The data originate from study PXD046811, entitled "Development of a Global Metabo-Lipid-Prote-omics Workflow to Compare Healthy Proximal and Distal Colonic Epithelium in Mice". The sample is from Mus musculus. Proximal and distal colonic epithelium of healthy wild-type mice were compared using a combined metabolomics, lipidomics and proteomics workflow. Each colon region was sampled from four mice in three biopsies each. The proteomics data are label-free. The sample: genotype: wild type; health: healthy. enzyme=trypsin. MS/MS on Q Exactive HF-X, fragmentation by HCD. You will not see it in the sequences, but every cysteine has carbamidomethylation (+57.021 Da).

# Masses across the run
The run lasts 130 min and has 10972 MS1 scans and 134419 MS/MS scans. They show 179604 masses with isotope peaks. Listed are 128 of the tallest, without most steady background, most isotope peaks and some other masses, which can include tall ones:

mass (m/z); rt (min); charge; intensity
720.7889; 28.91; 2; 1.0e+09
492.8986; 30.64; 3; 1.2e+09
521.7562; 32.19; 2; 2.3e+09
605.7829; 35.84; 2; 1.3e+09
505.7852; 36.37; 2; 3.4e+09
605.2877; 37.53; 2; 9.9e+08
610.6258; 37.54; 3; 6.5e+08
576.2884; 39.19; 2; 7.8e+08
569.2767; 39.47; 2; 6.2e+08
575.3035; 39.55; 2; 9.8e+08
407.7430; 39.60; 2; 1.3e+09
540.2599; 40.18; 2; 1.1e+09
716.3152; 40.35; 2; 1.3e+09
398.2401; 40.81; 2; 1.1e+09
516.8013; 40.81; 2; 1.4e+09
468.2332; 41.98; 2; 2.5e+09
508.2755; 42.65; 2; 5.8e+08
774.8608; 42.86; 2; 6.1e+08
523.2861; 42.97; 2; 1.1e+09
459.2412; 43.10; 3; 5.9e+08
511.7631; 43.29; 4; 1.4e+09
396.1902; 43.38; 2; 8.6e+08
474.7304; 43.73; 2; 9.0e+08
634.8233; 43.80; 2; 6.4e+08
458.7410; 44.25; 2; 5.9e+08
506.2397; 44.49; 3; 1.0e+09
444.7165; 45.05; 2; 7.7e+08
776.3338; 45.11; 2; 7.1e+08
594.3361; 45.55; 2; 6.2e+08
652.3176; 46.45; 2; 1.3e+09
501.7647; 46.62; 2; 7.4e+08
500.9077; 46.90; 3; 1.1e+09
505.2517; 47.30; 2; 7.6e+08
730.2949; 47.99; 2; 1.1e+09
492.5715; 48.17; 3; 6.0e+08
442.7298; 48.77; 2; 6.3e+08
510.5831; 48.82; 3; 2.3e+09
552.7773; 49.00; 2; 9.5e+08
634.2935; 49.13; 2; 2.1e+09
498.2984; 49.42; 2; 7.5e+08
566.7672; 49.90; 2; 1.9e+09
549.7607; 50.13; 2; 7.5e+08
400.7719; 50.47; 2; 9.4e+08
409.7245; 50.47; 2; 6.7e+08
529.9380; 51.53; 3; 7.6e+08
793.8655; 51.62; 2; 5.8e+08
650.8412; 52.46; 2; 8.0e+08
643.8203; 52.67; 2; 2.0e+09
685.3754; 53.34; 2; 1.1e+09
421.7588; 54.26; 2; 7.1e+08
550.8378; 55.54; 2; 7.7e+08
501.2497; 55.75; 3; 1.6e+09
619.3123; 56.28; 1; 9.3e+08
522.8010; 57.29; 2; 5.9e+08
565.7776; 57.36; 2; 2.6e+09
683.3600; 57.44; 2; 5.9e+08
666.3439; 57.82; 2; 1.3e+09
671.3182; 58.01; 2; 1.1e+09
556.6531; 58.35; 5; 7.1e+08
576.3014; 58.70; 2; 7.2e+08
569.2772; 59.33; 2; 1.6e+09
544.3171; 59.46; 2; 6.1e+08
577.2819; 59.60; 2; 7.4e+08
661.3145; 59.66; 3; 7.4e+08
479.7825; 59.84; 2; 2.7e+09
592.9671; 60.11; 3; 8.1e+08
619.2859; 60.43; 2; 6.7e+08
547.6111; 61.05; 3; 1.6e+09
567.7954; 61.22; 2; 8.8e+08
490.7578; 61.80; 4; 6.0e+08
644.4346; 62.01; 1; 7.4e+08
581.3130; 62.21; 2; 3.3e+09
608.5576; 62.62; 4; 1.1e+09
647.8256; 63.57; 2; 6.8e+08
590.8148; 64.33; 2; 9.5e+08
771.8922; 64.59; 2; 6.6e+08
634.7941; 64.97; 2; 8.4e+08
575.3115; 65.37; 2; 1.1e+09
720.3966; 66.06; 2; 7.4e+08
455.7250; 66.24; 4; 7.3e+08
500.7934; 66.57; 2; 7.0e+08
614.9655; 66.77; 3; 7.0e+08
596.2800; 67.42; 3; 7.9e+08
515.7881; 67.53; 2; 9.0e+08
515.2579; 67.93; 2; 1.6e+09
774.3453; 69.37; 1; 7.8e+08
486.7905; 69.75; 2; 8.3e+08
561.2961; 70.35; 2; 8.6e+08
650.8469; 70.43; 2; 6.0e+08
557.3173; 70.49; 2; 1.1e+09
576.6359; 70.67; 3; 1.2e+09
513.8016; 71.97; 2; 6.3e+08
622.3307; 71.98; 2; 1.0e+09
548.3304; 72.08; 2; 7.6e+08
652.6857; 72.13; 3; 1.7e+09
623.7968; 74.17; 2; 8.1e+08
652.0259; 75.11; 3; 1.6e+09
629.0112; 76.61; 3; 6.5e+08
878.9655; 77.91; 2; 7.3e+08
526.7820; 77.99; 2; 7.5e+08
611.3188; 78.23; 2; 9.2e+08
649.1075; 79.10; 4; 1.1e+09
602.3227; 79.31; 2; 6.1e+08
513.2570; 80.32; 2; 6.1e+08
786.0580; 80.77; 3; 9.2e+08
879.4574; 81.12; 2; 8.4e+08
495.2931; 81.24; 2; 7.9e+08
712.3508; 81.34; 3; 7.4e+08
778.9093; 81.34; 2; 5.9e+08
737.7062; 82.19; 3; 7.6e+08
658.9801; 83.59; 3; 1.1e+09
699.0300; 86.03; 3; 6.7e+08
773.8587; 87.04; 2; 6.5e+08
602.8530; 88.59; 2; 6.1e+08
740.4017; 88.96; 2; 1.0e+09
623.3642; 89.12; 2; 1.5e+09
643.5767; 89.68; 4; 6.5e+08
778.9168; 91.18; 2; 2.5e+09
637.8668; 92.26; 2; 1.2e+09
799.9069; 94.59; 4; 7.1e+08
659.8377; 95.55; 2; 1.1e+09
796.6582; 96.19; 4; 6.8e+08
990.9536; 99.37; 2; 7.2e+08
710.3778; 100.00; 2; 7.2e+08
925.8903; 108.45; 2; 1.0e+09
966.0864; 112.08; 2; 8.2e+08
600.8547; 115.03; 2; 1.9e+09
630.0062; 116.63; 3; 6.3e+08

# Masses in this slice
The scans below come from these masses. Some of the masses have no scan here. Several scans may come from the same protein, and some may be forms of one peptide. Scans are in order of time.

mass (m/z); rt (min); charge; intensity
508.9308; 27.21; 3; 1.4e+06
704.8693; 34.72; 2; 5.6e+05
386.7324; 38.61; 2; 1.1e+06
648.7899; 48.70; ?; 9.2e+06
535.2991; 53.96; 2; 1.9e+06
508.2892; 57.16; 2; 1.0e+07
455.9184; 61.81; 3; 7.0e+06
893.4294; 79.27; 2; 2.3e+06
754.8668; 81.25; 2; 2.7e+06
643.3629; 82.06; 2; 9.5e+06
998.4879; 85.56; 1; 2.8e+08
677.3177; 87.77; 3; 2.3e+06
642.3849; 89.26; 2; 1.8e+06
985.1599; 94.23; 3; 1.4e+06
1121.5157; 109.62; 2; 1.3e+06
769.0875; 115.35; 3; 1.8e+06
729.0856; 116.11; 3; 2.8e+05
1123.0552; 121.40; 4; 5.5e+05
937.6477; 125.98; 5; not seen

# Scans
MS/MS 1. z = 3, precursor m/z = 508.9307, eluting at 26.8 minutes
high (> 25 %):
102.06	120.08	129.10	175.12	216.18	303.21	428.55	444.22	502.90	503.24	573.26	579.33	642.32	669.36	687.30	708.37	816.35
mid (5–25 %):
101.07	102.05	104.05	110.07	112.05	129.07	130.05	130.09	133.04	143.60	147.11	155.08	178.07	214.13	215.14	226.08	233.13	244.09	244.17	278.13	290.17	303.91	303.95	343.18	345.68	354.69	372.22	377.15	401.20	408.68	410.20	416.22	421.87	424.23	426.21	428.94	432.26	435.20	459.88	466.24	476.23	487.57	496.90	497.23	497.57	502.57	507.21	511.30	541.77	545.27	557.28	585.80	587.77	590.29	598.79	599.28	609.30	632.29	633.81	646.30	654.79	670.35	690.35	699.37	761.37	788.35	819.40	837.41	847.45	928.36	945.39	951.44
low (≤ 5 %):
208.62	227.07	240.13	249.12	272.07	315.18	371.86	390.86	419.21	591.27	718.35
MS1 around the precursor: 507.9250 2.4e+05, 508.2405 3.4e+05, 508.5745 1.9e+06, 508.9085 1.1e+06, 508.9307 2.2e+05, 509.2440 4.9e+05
Matches: {"LTLSEICEFISGR": "98%"}
Peak identities:
* 102.06 = immonium E
* 120.08 = immonium F
* 133.04 = immonium C(cam)
* 175.12 = y1
* 214.13 = y2-H2O
* 215.14 = b2
* 290.17 = y5²⁺
* 345.68 = y6-H2O²⁺
* 354.69 = y6²⁺
* 432.26 = y4
* 579.33 = y5
* 599.28 = y10²⁺
* 690.35 = y6-H2O
* 708.37 = y6

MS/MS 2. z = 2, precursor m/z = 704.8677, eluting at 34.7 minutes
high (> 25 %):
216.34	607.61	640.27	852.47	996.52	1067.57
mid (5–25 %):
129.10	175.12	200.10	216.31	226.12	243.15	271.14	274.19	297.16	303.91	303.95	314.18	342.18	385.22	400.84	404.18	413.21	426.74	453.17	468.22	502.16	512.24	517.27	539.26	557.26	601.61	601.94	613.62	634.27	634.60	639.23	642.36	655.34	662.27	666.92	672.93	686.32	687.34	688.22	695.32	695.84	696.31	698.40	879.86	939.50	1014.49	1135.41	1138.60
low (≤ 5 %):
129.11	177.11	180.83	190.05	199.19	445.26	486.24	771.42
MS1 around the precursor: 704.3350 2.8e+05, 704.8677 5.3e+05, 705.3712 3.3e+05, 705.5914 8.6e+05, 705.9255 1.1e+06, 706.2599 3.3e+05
Matches: {"GAAAAAGSPGPGVQAAR": "99%"}
Peak identities:
* 129.11 = immonium R
* 175.12 = y1
* 200.10 = b3
* 243.15 = a4
* 271.14 = b4
* 314.18 = a5
* 342.18 = b5
* 385.22 = a6
* 413.21 = b6
* 426.74 = y9²⁺
* 445.26 = y4
* 539.26 = b8-H2O
* 557.26 = b8
* 698.40 = y7
* 852.47 = y9
* 939.50 = y10
* 996.52 = y11
* 1067.57 = y12
* 1138.60 = y13

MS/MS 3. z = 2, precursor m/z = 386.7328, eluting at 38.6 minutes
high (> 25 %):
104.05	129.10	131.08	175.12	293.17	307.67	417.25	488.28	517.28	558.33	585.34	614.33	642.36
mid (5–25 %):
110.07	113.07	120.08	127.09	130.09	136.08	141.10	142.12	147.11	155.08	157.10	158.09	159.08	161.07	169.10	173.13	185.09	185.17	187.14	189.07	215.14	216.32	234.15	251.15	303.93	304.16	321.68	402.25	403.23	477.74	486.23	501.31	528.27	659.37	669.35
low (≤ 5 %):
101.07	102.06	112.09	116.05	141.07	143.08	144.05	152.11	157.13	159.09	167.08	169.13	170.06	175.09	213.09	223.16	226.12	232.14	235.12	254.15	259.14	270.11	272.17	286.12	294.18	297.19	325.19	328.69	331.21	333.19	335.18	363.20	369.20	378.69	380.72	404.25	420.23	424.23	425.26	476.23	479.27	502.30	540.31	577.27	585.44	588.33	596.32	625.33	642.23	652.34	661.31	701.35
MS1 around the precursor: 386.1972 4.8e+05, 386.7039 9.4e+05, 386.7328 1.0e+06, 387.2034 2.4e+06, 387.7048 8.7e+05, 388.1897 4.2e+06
Matches: {"LTGPGLSK": "99%"}
Peak identities:
* 129.10 = y1-H2O
* 130.09 = y1-NH3
* 147.11 = y1
* 187.14 = a2
* 215.14 = b2
* 234.15 = y2
* 251.15 = y5²⁺
* 254.15 = b3-H2O
* 404.25 = y4
* 501.31 = y5
* 540.31 = y6-H2O
* 558.33 = y6
* 642.36 = y7-NH3
* 659.37 = y7
Probable second peptide in the scan: MGPAIER, charge 2, m/z 387.20; its peaks: y1 175.12, b2 189.07, b3 286.12, y2 304.16, y3 417.25, y4 488.28, y5 585.34

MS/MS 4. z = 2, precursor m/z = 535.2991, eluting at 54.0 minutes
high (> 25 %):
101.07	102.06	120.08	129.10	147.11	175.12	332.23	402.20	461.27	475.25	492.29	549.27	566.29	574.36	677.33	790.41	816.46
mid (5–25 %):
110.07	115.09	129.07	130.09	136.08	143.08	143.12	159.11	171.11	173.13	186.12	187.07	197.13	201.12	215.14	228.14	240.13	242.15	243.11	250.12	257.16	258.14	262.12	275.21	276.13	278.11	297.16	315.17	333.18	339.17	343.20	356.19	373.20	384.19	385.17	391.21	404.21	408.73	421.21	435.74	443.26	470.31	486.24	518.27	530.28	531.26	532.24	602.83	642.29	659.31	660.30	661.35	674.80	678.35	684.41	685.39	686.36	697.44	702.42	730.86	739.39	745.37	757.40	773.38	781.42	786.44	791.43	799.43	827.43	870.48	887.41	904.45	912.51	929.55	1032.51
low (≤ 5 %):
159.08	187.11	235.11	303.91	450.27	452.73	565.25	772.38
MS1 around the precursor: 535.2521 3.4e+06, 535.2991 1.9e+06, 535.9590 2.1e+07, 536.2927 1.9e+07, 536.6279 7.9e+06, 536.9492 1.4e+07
Matches: no peptide assigned
Part of the spectrum fits: KGTDFQLNQLEGKK, charge 3, m/z 535.96; its peaks: y1 147.11, b2 186.12, y2 275.21, y3 332.23, b4 402.20, y4 461.27, b5 549.27, y5 574.36, b6 677.33, y6 702.42, b7 790.41, y7 816.46, b8 904.45, y8 929.55, b9 1032.51

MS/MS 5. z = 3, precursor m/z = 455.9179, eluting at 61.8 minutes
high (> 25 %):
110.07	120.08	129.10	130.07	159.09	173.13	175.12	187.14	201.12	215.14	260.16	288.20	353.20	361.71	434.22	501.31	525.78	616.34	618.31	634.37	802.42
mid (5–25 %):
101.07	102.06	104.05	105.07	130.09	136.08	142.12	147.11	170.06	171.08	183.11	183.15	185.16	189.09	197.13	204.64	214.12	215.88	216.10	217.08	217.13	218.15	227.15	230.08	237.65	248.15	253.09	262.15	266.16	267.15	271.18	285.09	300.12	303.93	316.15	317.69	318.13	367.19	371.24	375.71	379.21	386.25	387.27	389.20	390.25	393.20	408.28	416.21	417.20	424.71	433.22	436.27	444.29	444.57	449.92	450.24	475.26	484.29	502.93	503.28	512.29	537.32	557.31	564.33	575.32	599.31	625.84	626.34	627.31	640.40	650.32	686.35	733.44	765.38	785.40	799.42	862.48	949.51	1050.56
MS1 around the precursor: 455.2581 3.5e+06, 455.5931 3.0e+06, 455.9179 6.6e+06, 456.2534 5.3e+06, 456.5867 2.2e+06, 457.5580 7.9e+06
Matches: {"HKGLQWDNVLR": "98%"}
Peak identities:
* 101.07 = immonium Q
* 110.07 = immonium H
* 159.09 = immonium W
* 175.12 = y1
* 248.15 = b2-H2O
* 266.16 = b2
* 271.18 = y2-NH3
* 288.20 = y2
* 367.19 = b6-NH3²⁺
* 375.71 = b6²⁺
* 387.27 = y3
* 393.20 = y6-NH3²⁺
* 408.28 = a4
* 424.71 = b7-NH3²⁺
* 433.22 = b7²⁺
* 436.27 = b4
* 449.92 = p-H2O³⁺
* 450.24 = p-NH3³⁺
* 484.29 = y4-NH3
* 501.31 = y4
* 564.33 = b5
* 599.31 = y5-NH3
* 616.34 = y5
* 785.40 = y6-NH3
* 802.42 = y6
Probable second peptide in the scan: ITVTSEVPFSKR, charge 3, m/z 455.26; its peaks: b2 215.14, y3 390.25, y4 537.32, y5 634.37, y6 733.44, y7 862.48, y8 949.51, y9 1050.56

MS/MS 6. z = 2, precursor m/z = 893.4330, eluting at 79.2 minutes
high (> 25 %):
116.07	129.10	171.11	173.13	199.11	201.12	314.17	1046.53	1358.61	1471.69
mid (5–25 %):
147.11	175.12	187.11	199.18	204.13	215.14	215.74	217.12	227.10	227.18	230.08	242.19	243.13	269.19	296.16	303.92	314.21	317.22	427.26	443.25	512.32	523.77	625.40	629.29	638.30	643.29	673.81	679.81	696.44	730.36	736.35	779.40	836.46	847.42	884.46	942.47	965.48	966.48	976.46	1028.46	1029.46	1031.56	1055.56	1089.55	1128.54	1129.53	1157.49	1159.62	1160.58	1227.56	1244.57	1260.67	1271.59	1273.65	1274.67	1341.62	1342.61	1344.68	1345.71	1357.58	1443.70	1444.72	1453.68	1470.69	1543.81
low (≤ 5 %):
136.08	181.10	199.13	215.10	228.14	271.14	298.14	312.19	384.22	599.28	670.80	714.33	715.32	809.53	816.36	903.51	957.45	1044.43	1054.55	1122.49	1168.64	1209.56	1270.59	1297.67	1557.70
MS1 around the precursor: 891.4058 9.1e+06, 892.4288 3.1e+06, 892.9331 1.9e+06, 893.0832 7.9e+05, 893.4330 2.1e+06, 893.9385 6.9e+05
Matches: unknown

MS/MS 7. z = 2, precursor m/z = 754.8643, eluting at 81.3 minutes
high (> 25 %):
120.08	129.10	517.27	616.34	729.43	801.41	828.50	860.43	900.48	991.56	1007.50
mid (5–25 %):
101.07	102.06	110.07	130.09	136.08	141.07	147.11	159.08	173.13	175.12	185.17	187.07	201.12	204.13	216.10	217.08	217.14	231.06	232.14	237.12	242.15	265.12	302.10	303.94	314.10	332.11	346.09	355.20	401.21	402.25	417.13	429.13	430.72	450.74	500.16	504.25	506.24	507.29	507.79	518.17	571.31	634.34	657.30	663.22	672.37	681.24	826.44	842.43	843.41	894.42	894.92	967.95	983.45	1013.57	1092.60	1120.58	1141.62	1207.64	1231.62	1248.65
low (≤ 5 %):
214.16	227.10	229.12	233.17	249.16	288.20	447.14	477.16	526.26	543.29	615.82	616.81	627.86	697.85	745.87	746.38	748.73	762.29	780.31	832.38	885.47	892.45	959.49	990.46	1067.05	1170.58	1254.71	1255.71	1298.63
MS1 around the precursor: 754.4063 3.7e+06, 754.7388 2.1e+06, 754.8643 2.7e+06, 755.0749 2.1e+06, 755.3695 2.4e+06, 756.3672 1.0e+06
Matches: {"ADDDTYVIVDNLR": "99%"}
Peak identities:
* 136.08 = immonium Y
* 159.08 = a2
* 175.12 = y1
* 187.07 = b2
* 288.20 = y2
* 302.10 = b3
* 314.10 = DDT-H2O internal
* 332.11 = DDT internal
* 346.09 = DDD internal
* 402.25 = y3
* 417.13 = b4
* 447.14 = DDDT internal
* 500.16 = b5-H2O
* 517.27 = y4
* 518.17 = b5
* 616.34 = y5
* 663.22 = b6-H2O
* 681.24 = b6
* 729.43 = y6
* 745.87 = p-H2O²⁺
* 762.29 = b7-H2O
* 780.31 = b7
* 828.50 = y7
* 991.56 = y8
* 1092.60 = y9
* 1207.64 = y10
Probable second peptide in the scan: KSQASGIEVIQLFPEKGNMGK, charge 3, m/z 754.41; its peaks: y1 147.11, y2 204.13, y5 506.24, y6 634.34, b7 672.37, b8 801.41, y8 860.43, b9 900.48, y9 1007.50, b10 1013.57, y10 1120.58, b11 1141.62, b12 1254.71

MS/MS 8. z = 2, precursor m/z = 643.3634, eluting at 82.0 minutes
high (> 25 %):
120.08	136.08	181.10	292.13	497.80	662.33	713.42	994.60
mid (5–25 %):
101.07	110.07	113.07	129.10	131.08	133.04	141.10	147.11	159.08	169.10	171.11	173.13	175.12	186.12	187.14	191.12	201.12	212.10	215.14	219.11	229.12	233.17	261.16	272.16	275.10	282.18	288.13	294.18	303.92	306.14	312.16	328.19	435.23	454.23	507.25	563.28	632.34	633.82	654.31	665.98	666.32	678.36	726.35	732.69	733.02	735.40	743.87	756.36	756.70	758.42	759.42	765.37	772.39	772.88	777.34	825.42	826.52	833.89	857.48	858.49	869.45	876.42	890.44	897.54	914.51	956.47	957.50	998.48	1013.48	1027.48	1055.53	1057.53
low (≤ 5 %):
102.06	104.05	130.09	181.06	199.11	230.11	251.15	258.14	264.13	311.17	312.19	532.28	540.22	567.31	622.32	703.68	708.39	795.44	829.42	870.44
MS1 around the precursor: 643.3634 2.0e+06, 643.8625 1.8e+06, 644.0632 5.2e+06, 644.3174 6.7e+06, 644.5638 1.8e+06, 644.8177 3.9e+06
Matches: {"YQPALPENILK": "99%"}
Peak identities:
* 101.07 = immonium Q
* 102.06 = immonium E
* 129.10 = y1-H2O
* 130.09 = y1-NH3
* 136.08 = immonium Y
* 147.11 = y1
* 264.13 = a2
* 275.10 = b2-NH3
* 282.18 = PAL internal
* 292.13 = b2
* 454.23 = LPEN internal
* 497.80 = y9²⁺
* 567.31 = PENIL internal
* 622.32 = PALPEN internal
* 713.42 = y6
* 897.54 = y8
* 994.60 = y9
Probable second peptide in the scan: QTVMFSATFPR, charge 2, m/z 642.83; its peaks: y1 175.12, b2 230.11, y6 678.36, b7 765.37, y7 825.42, y8 956.47, b9 1013.48, y9 1055.53

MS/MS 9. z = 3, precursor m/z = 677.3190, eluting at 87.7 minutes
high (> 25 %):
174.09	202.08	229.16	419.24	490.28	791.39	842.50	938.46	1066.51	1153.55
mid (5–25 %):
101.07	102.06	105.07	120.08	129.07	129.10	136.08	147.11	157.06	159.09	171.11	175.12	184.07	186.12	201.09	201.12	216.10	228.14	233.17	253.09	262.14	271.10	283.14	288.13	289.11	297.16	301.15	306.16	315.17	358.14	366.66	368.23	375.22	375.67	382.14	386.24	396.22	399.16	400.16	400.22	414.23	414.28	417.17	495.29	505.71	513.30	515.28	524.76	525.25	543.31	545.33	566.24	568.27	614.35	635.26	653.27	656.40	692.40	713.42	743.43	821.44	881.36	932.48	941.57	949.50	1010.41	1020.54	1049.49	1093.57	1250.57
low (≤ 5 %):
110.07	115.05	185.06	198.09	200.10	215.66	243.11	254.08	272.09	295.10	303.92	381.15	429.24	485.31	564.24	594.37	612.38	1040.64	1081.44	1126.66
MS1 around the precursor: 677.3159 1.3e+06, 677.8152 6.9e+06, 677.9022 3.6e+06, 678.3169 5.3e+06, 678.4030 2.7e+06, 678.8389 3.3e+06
Matches: {"DRYMSPMEAQEFGILDK": "99%"}
Peak identities:
* 101.07 = immonium Q
* 102.06 = immonium E
* 120.08 = immonium F
* 129.10 = y1-H2O
* 136.08 = immonium Y
* 147.11 = y1
* 262.14 = y2
* 366.66 = b6-H2O²⁺
* 375.22 = y3
* 375.67 = b6²⁺
* 505.71 = b8²⁺
* 545.33 = y5
* 566.24 = b4
* 635.26 = b5-H2O
* 653.27 = b5
* 692.40 = y6
* 821.44 = y7
* 881.36 = b7
* 932.48 = y8-NH3
* 949.50 = y8
* 1010.41 = b8
* 1020.54 = y9
* 1081.44 = b9
Probable second peptide in the scan: LGGSVVVSLEGKPL, charge 2, m/z 677.90; its peaks: b2 171.11, b3 228.14, y2 229.16, b4 315.17, b5 414.23, b6 513.30, y5 543.31, y6 656.40, y7 743.43, y8 842.50, y9 941.57, y10 1040.64

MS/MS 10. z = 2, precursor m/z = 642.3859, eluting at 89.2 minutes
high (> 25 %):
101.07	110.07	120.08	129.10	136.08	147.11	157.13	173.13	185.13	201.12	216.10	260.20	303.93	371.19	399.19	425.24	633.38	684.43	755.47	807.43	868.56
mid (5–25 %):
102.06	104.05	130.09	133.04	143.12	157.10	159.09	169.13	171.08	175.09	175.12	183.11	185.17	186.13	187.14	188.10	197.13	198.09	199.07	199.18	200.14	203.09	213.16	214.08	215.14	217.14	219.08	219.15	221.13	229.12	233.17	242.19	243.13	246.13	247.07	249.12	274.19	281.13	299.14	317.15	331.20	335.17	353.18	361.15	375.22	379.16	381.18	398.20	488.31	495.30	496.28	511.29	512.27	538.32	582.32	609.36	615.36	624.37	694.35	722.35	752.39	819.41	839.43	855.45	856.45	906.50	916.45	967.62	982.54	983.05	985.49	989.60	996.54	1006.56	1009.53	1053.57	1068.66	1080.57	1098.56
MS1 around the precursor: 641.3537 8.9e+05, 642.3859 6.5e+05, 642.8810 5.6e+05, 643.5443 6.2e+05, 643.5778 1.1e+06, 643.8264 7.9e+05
Matches: {"QSTVLAPVIDLK": "99%"}
Peak identities:
* 101.07 = a1
* 129.10 = y1-H2O
* 130.09 = y1-NH3
* 147.11 = y1
* 188.10 = a2
* 198.09 = b2-H2O
* 199.07 = b2-NH3
* 216.10 = b2
* 242.19 = y2-H2O
* 260.20 = y2
* 299.14 = b3-H2O
* 317.15 = b3
* 375.22 = y3
* 398.20 = b4-H2O
* 399.19 = b4-NH3
* 425.24 = PVID internal
* 488.31 = y4
* 511.29 = b5-H2O
* 512.27 = b5-NH3
* 538.32 = PVIDL internal
* 582.32 = b6-H2O
* 633.38 = p-H2O²⁺
* 684.43 = y6
* 755.47 = y7
* 868.56 = y8
* 967.62 = y9
* 1006.56 = b10-H2O
* 1068.66 = y10

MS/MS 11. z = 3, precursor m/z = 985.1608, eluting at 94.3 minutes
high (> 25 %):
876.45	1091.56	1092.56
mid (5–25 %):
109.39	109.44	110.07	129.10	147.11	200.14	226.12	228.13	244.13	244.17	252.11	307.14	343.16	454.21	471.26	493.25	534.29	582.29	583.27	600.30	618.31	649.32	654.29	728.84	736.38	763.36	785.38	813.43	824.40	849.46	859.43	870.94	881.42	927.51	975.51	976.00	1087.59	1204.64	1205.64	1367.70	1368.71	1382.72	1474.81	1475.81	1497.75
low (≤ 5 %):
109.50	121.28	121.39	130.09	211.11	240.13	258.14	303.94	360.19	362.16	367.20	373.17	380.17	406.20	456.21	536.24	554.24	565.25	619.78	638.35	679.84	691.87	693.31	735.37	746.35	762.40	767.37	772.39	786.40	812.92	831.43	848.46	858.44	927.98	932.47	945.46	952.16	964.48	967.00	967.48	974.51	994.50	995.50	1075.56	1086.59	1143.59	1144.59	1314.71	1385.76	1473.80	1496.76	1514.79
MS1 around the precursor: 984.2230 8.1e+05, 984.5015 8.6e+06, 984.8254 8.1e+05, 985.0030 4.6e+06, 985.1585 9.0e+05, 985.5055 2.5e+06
Matches: {"GAAAAAGSPGPGVQAARGATGPGPGPGPPSGGAATR picked at isotope +2": "35%", "YHSTWPRWGGERPSRLNSVDWHTK picked at isotope +1": "10%", "GAAAAAGSPGPGVQ(+0.98)AARGATGPGPGPGPPSGGAATR picked at isotope +1": "5%"}
Peak identities, assuming the first:
* 772.39 = y19-H2O²⁺
* 813.43 = y9
* 859.43 = y20²⁺
* 964.48 = b13
* 967.48 = y11
* 994.50 = y23²⁺
* 1092.56 = b14
* 1367.70 = y33-H2O²⁺

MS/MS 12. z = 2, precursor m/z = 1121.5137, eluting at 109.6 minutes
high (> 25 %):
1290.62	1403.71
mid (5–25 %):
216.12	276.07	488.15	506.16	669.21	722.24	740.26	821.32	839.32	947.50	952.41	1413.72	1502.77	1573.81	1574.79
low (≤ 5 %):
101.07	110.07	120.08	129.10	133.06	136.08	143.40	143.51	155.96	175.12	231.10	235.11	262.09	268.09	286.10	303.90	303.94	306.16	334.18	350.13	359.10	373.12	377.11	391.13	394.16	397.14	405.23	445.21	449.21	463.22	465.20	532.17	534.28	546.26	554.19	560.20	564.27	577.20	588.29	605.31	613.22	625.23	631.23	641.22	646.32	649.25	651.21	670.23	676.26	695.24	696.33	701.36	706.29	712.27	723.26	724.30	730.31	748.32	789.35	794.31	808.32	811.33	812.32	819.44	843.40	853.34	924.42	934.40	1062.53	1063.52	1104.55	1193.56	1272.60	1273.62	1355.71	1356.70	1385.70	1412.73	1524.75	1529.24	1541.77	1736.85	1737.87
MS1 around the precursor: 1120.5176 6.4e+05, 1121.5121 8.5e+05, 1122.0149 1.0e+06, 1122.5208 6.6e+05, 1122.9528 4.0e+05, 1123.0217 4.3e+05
Matches: {"DCTEYAVLPMDGATLAEVMR": "99%"}
Peak identities:
* 136.08 = immonium Y
* 175.12 = y1
* 231.10 = TE internal
* 235.11 = YA internal
* 262.09 = CT internal
* 276.07 = b2
* 306.16 = y2
* 334.18 = YAV internal
* 359.10 = b3-H2O
* 373.12 = CTE-H2O internal
* 377.11 = b3
* 391.13 = CTE internal
* 394.16 = TEY internal
* 405.23 = y3
* 463.22 = EYAV internal
* 465.20 = TEYA internal
* 488.15 = b4-H2O
* 506.16 = b4
* 534.28 = y4
* 554.19 = CTEY internal
* 588.29 = y5-NH3
* 605.31 = y5
* 641.22 = a5
* 651.21 = b5-H2O
* 669.21 = b5
* 701.36 = y6-NH3
* 722.24 = b6-H2O
* 740.26 = b6
* 811.33 = a7
* 819.44 = y7
* 821.32 = b7-H2O
* 839.32 = b7
* 934.40 = b8-H2O
* 947.50 = y9
* 952.41 = b8
* 1062.53 = y10
* 1193.56 = y11
* 1272.60 = y12-H2O
* 1290.62 = y12
* 1385.70 = y13-H2O
* 1403.71 = y13
* 1502.77 = y14
* 1573.81 = y15
* 1736.85 = y16

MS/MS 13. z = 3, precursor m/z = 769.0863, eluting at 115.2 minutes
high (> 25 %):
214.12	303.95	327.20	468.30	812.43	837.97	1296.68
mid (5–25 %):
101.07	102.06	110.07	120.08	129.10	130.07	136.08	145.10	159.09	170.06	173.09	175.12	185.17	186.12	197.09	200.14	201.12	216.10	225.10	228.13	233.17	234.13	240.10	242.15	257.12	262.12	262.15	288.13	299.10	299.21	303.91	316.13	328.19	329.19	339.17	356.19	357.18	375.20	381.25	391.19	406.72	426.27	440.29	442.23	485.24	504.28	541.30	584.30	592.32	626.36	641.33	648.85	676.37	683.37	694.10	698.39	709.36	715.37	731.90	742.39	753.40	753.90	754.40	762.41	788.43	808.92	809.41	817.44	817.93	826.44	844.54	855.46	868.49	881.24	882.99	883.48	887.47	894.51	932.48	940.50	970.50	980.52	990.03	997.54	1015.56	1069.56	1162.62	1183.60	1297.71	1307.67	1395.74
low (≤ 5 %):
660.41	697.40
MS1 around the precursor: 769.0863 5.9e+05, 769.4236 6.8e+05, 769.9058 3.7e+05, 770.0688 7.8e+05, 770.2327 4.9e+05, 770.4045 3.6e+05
Matches: {"VNIVDLQQVINVDLTHIESR": "99%"}
Peak identities:
* 101.07 = immonium Q
* 102.06 = immonium E
* 110.07 = immonium H
* 175.12 = y1
* 186.12 = a2
* 197.09 = b2-NH3
* 200.14 = NI-CO internal
* 214.12 = b2
* 228.13 = NI internal
* 242.15 = LQ internal
* 257.12 = QQ internal
* 262.15 = y2
* 299.21 = a3
* 327.20 = b3
* 356.19 = QQV internal
* 357.18 = DLQ internal
* 391.19 = y3
* 426.27 = b4
* 485.24 = DLQQ internal
* 504.28 = y4
* 541.30 = b5
* 641.33 = y5
* 648.85 = y11²⁺
* 698.39 = y12²⁺
* 742.39 = y6
* 753.40 = y13-H2O²⁺
* 753.90 = y13-NH3²⁺
* 754.40 = y13-NH3²⁺+i
* 762.41 = y13²⁺
* 817.44 = y14-H2O²⁺
* 817.93 = y14-NH3²⁺
* 826.44 = y14²⁺
* 855.46 = y7
* 882.99 = y15²⁺
* 883.48 = y15²⁺+i
* 940.50 = y16²⁺
* 970.50 = y8
* 990.03 = y17²⁺
* 1069.56 = y9
* 1183.60 = y10
* 1296.68 = y11
* 1395.74 = y12

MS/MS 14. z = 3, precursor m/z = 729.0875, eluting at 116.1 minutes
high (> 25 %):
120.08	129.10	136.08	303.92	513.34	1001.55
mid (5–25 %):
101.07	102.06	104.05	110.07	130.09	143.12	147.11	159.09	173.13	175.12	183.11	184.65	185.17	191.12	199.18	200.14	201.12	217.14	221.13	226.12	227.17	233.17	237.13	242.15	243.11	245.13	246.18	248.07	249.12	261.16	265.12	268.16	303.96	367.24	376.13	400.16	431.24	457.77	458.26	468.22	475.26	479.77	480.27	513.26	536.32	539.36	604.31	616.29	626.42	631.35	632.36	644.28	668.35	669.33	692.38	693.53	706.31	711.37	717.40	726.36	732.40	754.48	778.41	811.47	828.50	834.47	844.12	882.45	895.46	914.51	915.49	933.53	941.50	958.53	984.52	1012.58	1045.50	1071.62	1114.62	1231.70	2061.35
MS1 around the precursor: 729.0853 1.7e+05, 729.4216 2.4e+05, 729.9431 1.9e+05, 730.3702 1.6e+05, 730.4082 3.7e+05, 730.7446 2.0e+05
Matches: {"QLLKDAAAFLLSCQIPGLVK": "99%"}
Peak identities:
* 101.07 = a1
* 120.08 = immonium F
* 129.10 = y1-H2O
* 130.09 = y1-NH3
* 147.11 = y1
* 233.17 = b4-H2O²⁺
* 242.15 = b2
* 246.18 = y2
* 268.16 = IPG internal
* 367.24 = PGLV internal
* 376.13 = SCQ internal
* 457.77 = y8²⁺
* 479.77 = b9²⁺
* 513.34 = y5
* 536.32 = b10²⁺
* 626.42 = y6
* 754.48 = y7
* 811.47 = b8
* 914.51 = y8
* 941.50 = b9-NH3
* 958.53 = b9
* 984.52 = y9-NH3
* 1001.55 = y9
* 1071.62 = b10
* 1114.62 = y10

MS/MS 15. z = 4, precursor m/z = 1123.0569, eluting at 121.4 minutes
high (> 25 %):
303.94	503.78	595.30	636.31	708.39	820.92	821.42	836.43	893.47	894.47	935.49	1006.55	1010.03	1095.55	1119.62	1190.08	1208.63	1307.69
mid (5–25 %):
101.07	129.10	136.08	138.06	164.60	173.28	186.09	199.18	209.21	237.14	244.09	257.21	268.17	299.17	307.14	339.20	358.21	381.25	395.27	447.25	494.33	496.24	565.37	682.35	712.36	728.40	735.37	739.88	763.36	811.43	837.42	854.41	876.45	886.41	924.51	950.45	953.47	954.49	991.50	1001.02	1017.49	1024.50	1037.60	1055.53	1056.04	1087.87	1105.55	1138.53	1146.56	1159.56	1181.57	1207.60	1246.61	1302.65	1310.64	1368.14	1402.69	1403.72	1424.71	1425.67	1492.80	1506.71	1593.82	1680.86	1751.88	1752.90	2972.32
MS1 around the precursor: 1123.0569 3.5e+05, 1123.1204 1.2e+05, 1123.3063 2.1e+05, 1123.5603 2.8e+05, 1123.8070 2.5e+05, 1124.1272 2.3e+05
Matches: {"HVQMVLGQLIDENYLDQLSEEVNDKLQESGQVTVSELCK picked at isotope +1": "95%"}
Peak identities:
* 101.07 = immonium Q
* 129.10 = y1-H2O
* 136.08 = immonium Y
* 237.14 = b2
* 299.17 = LGQ internal
* 307.14 = y2
* 496.24 = b4
* 503.78 = b9²⁺
* 595.30 = b5
* 636.31 = y5
* 682.35 = b12²⁺
* 708.39 = b6
* 735.37 = y6
* 820.92 = b14²⁺
* 821.42 = b14²⁺+i
* 836.43 = y7
* 876.45 = b8-NH3
* 893.47 = b8
* 935.49 = y8
* 1006.55 = b9
* 1055.53 = b18²⁺
* 1119.62 = b10
* 1146.56 = y20²⁺
* 1181.57 = y21-NH3²⁺
* 1190.08 = y21²⁺
* 1207.60 = y11
* 1246.61 = y22²⁺
* 1310.64 = y23²⁺
* 1368.14 = y24²⁺
* 1424.71 = y25²⁺

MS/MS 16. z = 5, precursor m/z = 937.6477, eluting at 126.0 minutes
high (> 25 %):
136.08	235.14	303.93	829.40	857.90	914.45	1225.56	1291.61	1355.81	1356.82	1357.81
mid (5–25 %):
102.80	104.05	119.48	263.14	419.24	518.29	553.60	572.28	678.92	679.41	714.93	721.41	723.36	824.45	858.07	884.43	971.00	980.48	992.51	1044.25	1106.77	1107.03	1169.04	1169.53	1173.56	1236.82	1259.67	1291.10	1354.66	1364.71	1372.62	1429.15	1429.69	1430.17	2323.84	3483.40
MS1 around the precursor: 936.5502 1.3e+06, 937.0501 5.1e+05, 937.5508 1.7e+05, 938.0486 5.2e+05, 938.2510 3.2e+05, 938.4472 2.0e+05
Matches: {"VYYSPGPKDEDEDYIVDHTIIMYLIGPDGEFLDYFGQNKK": "90%"}
Peak identities:
* 104.05 = immonium M
* 136.08 = immonium Y
* 235.14 = a2
* 263.14 = b2
* 572.28 = y15³⁺
* 721.41 = y6
* 723.36 = y12²⁺
* 829.40 = y14²⁺
* 857.90 = y15²⁺
* 914.45 = y16²⁺
* 971.00 = y17²⁺
* 1169.04 = b20²⁺
* 1225.56 = b21²⁺
* 1259.67 = y10
* 1291.10 = b22²⁺
* 1372.62 = b23²⁺
* 1429.15 = b24²⁺

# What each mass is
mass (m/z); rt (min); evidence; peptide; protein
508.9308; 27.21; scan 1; LTLSEICEFISGR; Foxd2
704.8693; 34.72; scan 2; GAAAAAGSPGPGVQAAR; Foxd2
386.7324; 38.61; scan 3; LTGPGLSK; Mzb1
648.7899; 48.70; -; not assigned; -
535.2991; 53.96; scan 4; not assigned; -
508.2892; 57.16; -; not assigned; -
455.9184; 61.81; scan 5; HKGLQWDNVLR; Galk2
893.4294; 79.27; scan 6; not assigned; -
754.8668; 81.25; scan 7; ADDDTYVIVDNLR; C1galt1
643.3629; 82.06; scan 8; YQPALPENILK; C1galt1
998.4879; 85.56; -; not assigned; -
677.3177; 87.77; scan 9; DRYMSPMEAQEFGILDK; Clpp
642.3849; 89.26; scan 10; QSTVLAPVIDLK; Rbm17
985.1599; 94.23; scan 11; GAAAAAGSPGPGVQAARGATGPGPGPGPPSGGAATR picked at isotope +2 (only a guess); Foxd2, if the peptide is right
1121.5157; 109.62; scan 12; DCTEYAVLPMDGATLAEVMR; Cluh
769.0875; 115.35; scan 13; VNIVDLQQVINVDLTHIESR; Ufl1
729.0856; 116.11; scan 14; QLLKDAAAFLLSCQIPGLVK; Cluh
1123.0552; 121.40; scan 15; HVQMVLGQLIDENYLDQLSEEVNDKLQESGQVTVSELCK picked at isotope +1; Ufl1
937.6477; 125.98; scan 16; VYYSPGPKDEDEDYIVDHTIIMYLIGPDGEFLDYFGQNKK; Sco1

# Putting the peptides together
- Scans 1 and 2: 2 peptides of Forkhead box protein D2 (Foxd2, O35392). These scans cover residues 89-105 and 150-162 of its 492 residues. Scan 11 may belong here too.
- Scans 7 and 8: 2 peptides of Glycoprotein-N-acetylgalactosamine 3-beta-galactosyltransferase 1 (C1galt1, Q9JJ06). These scans cover residues 168-180 and 335-345 of its 363 residues.
- Scans 12 and 14: 2 peptides of Clustered mitochondria protein homolog (Cluh, Q5SW19). These scans cover residues 743-782 of its 1315 residues.
- Scans 13 and 15: 2 peptides of E3 UFM1-protein ligase 1 (Ufl1, Q8CCJ3). These scans cover residues 77-96 and 106-144 of its 793 residues.